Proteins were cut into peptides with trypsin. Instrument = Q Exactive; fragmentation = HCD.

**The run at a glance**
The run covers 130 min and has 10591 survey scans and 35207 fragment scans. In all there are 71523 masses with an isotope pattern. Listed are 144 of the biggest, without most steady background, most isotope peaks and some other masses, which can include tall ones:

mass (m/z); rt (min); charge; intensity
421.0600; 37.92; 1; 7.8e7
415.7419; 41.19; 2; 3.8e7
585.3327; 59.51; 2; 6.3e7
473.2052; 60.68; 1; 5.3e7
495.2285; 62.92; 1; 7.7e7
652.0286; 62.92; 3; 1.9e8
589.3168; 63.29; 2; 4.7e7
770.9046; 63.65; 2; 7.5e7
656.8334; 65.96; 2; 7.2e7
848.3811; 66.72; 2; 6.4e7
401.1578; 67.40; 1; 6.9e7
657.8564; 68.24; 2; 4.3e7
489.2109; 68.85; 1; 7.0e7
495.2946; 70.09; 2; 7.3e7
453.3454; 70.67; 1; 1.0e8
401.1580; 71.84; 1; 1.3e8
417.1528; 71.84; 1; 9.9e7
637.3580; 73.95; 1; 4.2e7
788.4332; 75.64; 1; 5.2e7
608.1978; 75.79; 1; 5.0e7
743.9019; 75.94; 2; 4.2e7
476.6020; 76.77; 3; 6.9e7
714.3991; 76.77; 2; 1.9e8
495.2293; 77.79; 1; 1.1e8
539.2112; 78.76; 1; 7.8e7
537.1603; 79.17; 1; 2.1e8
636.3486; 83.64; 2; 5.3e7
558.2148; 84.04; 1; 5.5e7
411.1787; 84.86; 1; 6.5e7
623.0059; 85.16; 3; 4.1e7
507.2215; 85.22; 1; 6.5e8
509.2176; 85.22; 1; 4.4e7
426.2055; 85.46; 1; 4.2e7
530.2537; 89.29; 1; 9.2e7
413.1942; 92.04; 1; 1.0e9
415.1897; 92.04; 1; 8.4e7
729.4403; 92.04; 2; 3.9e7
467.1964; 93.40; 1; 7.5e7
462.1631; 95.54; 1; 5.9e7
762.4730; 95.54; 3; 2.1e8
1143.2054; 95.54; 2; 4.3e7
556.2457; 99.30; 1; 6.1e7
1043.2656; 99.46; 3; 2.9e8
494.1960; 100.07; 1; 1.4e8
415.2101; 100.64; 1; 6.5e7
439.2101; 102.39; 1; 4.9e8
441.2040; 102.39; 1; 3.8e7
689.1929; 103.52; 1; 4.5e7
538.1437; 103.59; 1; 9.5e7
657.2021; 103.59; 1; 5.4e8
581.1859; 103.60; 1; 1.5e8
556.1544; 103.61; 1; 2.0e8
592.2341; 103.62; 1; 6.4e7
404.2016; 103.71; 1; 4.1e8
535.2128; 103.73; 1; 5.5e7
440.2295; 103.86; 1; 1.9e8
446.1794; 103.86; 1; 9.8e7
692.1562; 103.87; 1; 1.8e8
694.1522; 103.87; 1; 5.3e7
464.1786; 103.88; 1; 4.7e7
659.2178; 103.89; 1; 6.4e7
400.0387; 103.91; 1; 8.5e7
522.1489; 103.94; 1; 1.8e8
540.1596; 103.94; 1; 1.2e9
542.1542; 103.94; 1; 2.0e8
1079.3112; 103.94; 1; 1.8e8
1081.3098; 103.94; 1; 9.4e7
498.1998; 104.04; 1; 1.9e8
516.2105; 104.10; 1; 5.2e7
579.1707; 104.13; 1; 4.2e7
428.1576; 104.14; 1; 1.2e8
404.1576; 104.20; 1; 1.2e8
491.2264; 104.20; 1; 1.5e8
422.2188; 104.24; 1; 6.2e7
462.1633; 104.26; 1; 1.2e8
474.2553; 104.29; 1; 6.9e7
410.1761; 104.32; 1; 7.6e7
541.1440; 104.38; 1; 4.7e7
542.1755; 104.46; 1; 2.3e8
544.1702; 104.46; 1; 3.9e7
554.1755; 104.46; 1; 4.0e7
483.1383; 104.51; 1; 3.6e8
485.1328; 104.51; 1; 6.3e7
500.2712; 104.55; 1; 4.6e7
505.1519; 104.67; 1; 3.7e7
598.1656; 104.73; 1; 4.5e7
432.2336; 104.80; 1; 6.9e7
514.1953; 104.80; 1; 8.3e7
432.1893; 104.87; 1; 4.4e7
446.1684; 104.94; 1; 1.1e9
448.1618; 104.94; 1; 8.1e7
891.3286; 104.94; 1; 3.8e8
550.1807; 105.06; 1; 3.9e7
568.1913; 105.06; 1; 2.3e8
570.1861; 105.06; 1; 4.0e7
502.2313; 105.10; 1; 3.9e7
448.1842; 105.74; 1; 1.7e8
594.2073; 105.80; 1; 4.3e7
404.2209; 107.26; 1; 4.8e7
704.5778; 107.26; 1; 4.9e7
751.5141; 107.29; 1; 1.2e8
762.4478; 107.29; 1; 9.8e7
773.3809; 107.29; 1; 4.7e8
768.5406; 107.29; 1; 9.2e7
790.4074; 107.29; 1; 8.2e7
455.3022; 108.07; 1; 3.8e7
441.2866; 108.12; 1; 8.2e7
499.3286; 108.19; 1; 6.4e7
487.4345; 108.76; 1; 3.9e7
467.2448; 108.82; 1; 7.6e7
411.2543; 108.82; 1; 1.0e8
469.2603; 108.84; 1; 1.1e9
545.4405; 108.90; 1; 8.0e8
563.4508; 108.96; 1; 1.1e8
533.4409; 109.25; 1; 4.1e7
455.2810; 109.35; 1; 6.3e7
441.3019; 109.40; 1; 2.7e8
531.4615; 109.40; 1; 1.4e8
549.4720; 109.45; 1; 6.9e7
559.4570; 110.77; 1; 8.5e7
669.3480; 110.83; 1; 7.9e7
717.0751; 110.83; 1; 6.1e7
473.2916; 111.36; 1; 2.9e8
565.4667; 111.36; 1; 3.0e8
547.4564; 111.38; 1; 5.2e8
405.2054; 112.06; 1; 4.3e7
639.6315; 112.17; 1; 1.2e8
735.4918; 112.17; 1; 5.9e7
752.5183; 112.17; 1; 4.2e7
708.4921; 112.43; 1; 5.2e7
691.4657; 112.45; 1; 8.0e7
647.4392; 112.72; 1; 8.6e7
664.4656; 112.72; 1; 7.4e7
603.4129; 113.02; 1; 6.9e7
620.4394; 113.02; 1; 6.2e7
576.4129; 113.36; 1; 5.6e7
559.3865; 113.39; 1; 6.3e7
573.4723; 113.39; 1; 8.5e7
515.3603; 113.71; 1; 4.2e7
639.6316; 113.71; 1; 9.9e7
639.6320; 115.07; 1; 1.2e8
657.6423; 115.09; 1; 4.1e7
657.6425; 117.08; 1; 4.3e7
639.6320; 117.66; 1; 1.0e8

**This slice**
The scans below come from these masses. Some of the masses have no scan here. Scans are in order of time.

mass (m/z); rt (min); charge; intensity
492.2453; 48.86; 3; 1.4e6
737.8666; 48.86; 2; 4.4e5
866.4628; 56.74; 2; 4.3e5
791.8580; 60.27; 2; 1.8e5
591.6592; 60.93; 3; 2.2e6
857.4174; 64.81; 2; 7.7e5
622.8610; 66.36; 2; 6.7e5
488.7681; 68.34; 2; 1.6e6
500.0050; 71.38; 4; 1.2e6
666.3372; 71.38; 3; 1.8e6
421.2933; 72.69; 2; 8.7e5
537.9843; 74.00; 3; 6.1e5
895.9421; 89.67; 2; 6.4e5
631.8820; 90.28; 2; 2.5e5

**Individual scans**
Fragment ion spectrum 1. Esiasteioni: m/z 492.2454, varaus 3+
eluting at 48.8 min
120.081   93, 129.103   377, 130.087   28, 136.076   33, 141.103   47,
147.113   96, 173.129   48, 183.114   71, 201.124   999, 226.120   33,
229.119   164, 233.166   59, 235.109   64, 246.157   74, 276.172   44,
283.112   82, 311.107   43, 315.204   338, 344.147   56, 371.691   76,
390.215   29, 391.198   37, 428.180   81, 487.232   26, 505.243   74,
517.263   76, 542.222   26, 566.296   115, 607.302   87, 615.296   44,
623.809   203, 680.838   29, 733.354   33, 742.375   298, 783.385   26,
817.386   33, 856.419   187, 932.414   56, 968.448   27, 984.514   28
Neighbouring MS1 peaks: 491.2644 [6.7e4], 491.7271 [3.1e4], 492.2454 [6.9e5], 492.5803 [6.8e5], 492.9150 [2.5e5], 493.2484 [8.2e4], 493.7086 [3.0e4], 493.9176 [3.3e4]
Matched peaks:
- 147.113: y1
- 315.204: y3
- 517.263: y5
- 742.375: y7
- 371.691: y7^2+
- 856.419: y8
- 984.514: y9
- 566.296: y10^2+
- 623.809: y11^2+
- 229.119: b2
- 344.147: b3
- 733.354: b6
- 129.103: y1-H2O
- 130.087: y1-NH3
- 615.296: y11-NH3^2+
- 201.124: a2
- 226.120: internal PQ
- 276.172: internal FK
- 390.215: internal FKN
- 391.198: internal DFK
- 428.180: internal PQSD
- 505.243: internal DFKN
- 120.081: F immonium
Best candidate: DLDFKNPQSDPAK
Posterior probability: 0.99

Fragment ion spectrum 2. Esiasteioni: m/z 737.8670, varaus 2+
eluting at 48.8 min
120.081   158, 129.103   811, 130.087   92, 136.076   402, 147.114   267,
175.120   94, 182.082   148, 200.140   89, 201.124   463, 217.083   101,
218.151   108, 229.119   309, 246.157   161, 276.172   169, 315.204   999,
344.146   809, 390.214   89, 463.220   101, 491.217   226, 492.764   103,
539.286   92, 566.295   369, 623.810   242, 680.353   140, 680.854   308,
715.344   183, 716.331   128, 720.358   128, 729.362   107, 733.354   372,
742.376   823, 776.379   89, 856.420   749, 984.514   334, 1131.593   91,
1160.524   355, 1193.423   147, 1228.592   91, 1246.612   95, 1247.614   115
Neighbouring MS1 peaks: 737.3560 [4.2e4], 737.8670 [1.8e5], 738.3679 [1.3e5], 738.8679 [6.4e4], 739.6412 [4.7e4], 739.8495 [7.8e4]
The same neutral mass as scan 1, at another charge and at about the same time. Recurring here: that scan's b6, y1, y3, y7, y8, y9, y10^2+ and y11^2+.
Matched peaks:
- 147.114: y1
- 218.151: y2
- 315.204: y3
- 742.376: y7
- 856.420: y8
- 984.514: y9
- 492.764: y9^2+
- 1131.593: y10
- 566.295: y10^2+
- 1246.612: y11
- 623.810: y11^2+
- 680.353: y12^2+
- 229.119: b2
- 344.146: b3
- 491.217: b4
- 733.354: b6
- 1160.524: b10
- 129.103: y1-H2O
- 130.087: y1-NH3
- 200.140: y2-H2O
- 1228.592: y11-H2O
- 715.344: b6-H2O
- 716.331: b6-NH3
- 201.124: a2
- 463.220: a4
- 276.172: internal FK
- 390.214: internal FKN
- 120.081: F immonium
- 1247.614: y11 iso1
Best candidate: DLDFKNPQSDPAK
Posterior probability: 0.99

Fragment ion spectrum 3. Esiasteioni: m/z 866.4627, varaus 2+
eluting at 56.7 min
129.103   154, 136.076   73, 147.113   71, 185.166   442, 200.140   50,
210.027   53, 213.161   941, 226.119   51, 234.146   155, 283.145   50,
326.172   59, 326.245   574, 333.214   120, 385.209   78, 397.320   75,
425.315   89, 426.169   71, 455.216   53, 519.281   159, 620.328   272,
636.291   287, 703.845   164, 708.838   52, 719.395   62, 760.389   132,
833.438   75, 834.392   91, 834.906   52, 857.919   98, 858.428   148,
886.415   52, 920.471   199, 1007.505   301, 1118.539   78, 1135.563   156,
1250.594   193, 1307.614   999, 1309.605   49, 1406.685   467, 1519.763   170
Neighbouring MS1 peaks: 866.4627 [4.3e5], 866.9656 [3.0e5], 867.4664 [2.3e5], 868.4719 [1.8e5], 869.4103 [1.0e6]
Matched peaks:
- 147.113: y1
- 234.146: y2
- 333.214: y3
- 519.281: y5
- 620.328: y6
- 719.395: y7
- 833.438: y8
- 920.471: y9
- 1007.505: y10
- 1135.563: y11
- 1250.594: y12
- 1307.614: y13
- 1406.685: y14
- 703.845: y14^2+
- 1519.763: y15
- 760.389: y15^2+
- 213.161: b2
- 326.245: b3
- 425.315: b4
- 129.103: y1-H2O
- 1118.539: y11-NH3
- 185.166: a2
- 397.320: a4
- 385.209: internal IVGD
Best candidate: IVIVGDQSSNVTGEVSK
Posterior probability: 0.99

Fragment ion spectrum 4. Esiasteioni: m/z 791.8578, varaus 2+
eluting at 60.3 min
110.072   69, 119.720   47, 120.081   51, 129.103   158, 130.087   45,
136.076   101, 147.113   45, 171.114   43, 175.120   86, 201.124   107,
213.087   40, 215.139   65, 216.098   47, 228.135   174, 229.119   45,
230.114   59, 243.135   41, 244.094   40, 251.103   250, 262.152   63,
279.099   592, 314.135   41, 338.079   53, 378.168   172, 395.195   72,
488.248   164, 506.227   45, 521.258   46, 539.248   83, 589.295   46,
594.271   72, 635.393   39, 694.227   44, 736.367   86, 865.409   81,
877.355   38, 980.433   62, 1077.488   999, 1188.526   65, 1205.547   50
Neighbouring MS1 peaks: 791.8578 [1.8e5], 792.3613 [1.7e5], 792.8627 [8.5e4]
Matched peaks:
- 175.120: y1
- 262.152: y2
- 488.248: y4
- 589.295: y5
- 736.367: y6
- 865.409: y7
- 980.433: y8
- 1077.488: y9
- 539.248: y9^2+
- 1205.547: y10
- 279.099: b2
- 378.168: b3
- 506.227: b4
- 1188.526: y10-NH3
- 594.271: y10-H2O^2+
- 251.103: a2
- 213.087: internal PD
- 228.135: internal VQ
- 314.135: internal PES
- 120.081: F immonium
- 136.076: Y immonium
Best candidate: DYVQPDEFTPESR
Posterior probability: 0.99

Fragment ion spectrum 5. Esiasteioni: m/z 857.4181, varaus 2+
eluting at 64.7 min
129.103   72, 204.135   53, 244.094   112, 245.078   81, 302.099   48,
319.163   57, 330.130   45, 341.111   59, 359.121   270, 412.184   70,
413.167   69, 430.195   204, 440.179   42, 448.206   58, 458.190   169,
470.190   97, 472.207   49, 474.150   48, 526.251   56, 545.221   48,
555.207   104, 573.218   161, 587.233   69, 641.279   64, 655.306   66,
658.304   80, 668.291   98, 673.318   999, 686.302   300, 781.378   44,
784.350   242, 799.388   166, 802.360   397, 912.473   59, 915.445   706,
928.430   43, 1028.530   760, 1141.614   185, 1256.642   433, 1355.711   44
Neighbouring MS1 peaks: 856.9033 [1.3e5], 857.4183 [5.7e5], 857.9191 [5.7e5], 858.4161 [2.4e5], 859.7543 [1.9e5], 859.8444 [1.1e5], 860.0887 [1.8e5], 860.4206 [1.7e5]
Matched peaks:
- 204.135: y2
- 319.163: y3
- 448.206: y4
- 673.318: y6
- 802.360: y7
- 915.445: y8
- 1028.530: y9
- 1141.614: y10
- 1256.642: y11
- 1355.711: y12
- 244.094: b3
- 359.121: b4
- 458.190: b5
- 573.218: b6
- 686.302: b7
- 799.388: b8
- 912.473: b9
- 129.103: y1-H2O
- 430.195: y4-H2O
- 655.306: y6-H2O
- 784.350: y7-H2O
- 341.111: b4-H2O
- 440.179: b5-H2O
- 555.207: b6-H2O
- 668.291: b7-H2O
- 781.378: b8-H2O
- 545.221: a6
- 658.304: a7
- 245.078: internal ED
- 302.099: internal GED
- 330.130: internal DVD
- 470.190: internal PQED
Best candidate: GGEDVDIIIEPQEDGK
Posterior probability: 0.99

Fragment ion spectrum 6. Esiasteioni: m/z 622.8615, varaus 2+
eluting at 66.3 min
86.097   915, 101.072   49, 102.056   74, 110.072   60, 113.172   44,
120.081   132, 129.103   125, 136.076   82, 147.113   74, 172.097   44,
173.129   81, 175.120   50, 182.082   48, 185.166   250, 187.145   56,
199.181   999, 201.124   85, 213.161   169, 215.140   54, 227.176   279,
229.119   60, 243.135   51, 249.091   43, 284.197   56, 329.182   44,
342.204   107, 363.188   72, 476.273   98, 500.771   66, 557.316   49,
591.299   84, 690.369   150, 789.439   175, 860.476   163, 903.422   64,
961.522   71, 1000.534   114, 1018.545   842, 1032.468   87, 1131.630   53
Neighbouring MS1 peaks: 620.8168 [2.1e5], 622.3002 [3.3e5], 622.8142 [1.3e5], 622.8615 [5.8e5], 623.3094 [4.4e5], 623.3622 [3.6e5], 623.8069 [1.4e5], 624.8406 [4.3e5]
Matched peaks:
- 147.113: y1
- 363.188: y3
- 476.273: y4
- 591.299: y5
- 690.369: y6
- 789.439: y7
- 860.476: y8
- 961.522: y9
- 1018.545: y10
- 1131.630: y11
- 227.176: b2
- 284.197: b3
- 129.103: y1-H2O
- 1000.534: y10-H2O
- 500.771: y10-H2O^2+
- 557.316: y11-H2O^2+
- 199.181: a2
- 173.129: internal LS-CO
- 201.124: internal LS
- 229.119: internal DL
- 329.182: internal GTAV
- 86.097: L/I immonium
- 102.056: E immonium
Best candidate: LIGTAVVDLSEK
Posterior probability: 0.99

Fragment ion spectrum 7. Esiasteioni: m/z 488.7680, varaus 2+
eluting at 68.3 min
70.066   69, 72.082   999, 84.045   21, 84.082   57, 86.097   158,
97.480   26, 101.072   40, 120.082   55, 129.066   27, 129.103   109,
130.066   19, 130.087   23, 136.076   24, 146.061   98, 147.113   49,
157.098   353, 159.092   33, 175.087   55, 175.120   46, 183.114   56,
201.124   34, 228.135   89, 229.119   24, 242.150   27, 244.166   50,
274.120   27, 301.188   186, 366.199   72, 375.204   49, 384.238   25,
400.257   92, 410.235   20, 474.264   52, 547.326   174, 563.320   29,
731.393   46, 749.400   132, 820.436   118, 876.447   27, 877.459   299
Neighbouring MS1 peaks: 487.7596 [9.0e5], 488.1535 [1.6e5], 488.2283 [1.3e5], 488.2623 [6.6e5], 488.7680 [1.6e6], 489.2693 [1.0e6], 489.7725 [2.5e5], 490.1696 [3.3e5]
Matched peaks:
- 147.113: y1
- 244.166: y2
- 301.188: y3
- 400.257: y4
- 563.320: y5
- 749.400: y6
- 375.204: y6^2+
- 820.436: y7
- 877.459: y8
- 157.098: b2
- 228.135: b3
- 130.087: y1-NH3
- 129.103: a2
- 101.072: internal GA-CO
- 129.066: internal GA
- 70.066: P immonium
- 72.082: V immonium
- 84.082: K-NH3 immonium
- 136.076: Y immonium
- 159.092: W immonium
Best candidate: VGAWYVGPK
Posterior probability: 0.99

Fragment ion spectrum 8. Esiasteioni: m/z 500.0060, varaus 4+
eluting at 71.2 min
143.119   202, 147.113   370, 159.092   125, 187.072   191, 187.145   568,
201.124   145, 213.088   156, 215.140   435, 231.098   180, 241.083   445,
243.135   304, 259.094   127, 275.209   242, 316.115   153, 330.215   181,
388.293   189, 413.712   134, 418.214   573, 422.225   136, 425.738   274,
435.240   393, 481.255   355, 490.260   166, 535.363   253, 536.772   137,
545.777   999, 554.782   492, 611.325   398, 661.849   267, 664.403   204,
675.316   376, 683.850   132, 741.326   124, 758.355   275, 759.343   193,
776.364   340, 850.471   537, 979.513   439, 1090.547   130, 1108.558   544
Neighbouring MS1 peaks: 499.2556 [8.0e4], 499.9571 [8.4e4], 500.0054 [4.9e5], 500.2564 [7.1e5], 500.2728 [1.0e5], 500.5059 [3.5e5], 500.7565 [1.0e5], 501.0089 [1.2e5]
Matched peaks:
- 147.113: y1
- 275.209: y2
- 388.293: y3
- 535.363: y4
- 664.403: y5
- 850.471: y7
- 425.738: y7^2+
- 979.513: y8
- 490.260: y8^2+
- 1108.558: y9
- 554.782: y9^2+
- 611.325: y10^2+
- 661.849: y11^2+
- 418.214: b4
- 675.316: b6
- 776.364: b7
- 481.255: y8-H2O^2+
- 1090.547: y9-H2O
- 545.777: y9-H2O^2+
- 758.355: b7-H2O
- 759.343: b7-NH3
- 187.072: internal EG
- 187.145: internal TI-CO
- 213.088: internal ET-H2O
- 215.140: internal TI
- 231.098: internal ET
- 241.083: internal EE-H2O
- 243.135: internal IE
- 259.094: internal EE
- 316.115: internal EEG
Best candidate: KGTMQETIEEGEEFLKK
Posterior probability: 0.99

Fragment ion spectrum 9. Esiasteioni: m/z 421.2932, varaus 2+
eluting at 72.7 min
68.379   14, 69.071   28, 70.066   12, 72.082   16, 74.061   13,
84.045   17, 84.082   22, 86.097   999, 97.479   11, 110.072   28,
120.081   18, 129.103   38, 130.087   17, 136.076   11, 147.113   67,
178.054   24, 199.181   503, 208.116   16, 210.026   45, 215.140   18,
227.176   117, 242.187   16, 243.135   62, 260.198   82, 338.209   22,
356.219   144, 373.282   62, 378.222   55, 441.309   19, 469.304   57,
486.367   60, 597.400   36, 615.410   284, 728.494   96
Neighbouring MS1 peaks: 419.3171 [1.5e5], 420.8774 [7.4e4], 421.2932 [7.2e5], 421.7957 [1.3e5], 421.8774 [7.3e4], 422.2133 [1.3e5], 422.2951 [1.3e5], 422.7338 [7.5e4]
Matched peaks:
- 147.113: y1
- 260.198: y2
- 373.282: y3
- 486.367: y4
- 615.410: y5
- 728.494: y6
- 227.176: b2
- 356.219: b3
- 469.304: b4
- 129.103: y1-H2O
- 130.087: y1-NH3
- 242.187: y2-H2O
- 597.400: y5-H2O
- 338.209: b3-H2O
- 199.181: a2
- 441.309: a4
- 215.140: internal IE-CO
- 243.135: internal IE
- 84.045: E-H2O immonium
- 84.082: K-NH3 immonium
- 86.097: L/I immonium
Best candidate: IIEILLK
Posterior probability: 0.95

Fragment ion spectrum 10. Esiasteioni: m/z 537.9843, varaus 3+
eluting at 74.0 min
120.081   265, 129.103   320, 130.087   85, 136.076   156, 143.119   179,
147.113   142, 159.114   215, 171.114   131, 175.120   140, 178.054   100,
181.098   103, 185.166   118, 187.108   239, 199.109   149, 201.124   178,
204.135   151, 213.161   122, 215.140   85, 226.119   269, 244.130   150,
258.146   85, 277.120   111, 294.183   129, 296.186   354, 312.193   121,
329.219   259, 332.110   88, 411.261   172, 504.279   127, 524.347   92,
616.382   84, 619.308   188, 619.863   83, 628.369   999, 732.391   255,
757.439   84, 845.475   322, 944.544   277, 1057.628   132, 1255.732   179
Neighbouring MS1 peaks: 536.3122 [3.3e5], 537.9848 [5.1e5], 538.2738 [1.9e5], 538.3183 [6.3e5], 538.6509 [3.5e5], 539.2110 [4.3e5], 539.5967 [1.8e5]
Matched peaks:
- 147.113: y1
- 204.135: y2
- 504.279: y5
- 619.308: y6
- 732.391: y7
- 845.475: y8
- 944.544: y9
- 1057.628: y10
- 1255.732: y12
- 628.369: y12^2+
- 187.108: b2
- 244.130: b3
- 129.103: y1-H2O
- 130.087: y1-NH3
- 226.119: b3-H2O
- 159.114: a2
- 143.119: internal GI-CO
- 171.114: internal GI
- 181.098: internal PT-H2O
- 185.166: internal LV-CO
- 199.109: internal PT
- 213.161: internal LV
- 215.140: internal TL
- 258.146: internal SGI
- 294.183: internal IPT-H2O
- 312.193: internal IPT
- 411.261: internal PTLV
- 524.347: internal PTLVL
Best candidate: VSGIPTLVLLDGKDGK
Posterior probability: 0.99

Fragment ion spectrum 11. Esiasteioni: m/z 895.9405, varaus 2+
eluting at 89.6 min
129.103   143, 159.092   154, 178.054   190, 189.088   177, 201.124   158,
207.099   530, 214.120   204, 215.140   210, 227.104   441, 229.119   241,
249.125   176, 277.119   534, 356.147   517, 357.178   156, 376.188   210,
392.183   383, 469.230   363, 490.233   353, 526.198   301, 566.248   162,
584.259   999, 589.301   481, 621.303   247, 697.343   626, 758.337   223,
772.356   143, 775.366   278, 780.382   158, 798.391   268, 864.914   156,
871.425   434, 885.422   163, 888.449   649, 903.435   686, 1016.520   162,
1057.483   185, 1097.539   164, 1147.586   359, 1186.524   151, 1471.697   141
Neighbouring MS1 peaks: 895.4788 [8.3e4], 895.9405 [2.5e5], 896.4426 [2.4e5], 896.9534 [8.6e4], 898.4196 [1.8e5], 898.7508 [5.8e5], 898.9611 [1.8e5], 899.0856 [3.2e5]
Matched peaks:
- 207.099: y2
- 903.435: y8
- 1016.520: y9
- 277.119: b2
- 376.188: b3
- 490.233: b4
- 589.301: b5
- 775.366: b7
- 888.449: b8
- 1471.697: b13
- 189.088: y2-H2O
- 885.422: y8-H2O
- 758.337: b7-NH3
- 871.425: b8-NH3
- 249.125: a2
- 201.124: internal EV-CO
- 214.120: internal VN
- 215.140: internal LT
- 227.104: internal PE
- 229.119: internal EV
- 356.147: internal PEE
- 469.230: internal ELPE
- 584.259: internal PEEID
- 697.343: internal PEEIDL
Best candidate: FEVNVGELPEEIDLTS
Posterior probability: 0.99

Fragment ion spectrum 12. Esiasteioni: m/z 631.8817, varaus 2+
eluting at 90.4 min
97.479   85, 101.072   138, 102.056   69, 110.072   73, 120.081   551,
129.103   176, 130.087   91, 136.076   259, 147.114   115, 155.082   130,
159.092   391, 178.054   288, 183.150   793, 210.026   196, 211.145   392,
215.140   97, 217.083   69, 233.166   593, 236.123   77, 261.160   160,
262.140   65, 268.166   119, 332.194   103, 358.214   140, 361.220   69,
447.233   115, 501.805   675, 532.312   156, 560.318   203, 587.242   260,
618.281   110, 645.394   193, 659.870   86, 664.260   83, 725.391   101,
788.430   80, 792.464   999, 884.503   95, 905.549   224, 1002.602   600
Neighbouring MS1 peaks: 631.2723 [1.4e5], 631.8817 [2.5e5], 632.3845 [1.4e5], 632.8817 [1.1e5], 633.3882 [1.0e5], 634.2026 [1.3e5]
Matched peaks:
- 147.114: y1
- 332.194: y3
- 532.312: y5
- 645.394: y6
- 792.464: y7
- 905.549: y8
- 1002.602: y9
- 501.805: y9^2+
- 261.160: b2
- 358.214: b3
- 129.103: y1-H2O
- 130.087: y1-NH3
- 233.166: a2
- 183.150: internal LP-CO
- 211.145: internal LP
- 101.072: Q immonium
- 120.081: F immonium
Best candidate: FLPIFLSIGQK
Posterior probability: 0.99

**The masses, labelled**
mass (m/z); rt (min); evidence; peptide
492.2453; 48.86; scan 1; DLDFKNPQSDPAK
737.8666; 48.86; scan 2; DLDFKNPQSDPAK
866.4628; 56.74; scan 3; IVIVGDQSSNVTGEVSK
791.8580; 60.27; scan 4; DYVQPDEFTPESR
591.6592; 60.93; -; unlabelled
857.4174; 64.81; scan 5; GGEDVDIIIEPQEDGK
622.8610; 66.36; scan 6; LIGTAVVDLSEK
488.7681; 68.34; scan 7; VGAWYVGPK
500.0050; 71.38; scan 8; KGTMQETIEEGEEFLKK
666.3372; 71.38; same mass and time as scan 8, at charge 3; KGTMQETIEEGEEFLKK
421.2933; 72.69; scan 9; IIEILLK
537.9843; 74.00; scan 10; VSGIPTLVLLDGKDGK
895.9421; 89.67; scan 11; FEVNVGELPEEIDLTS
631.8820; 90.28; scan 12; FLPIFLSIGQK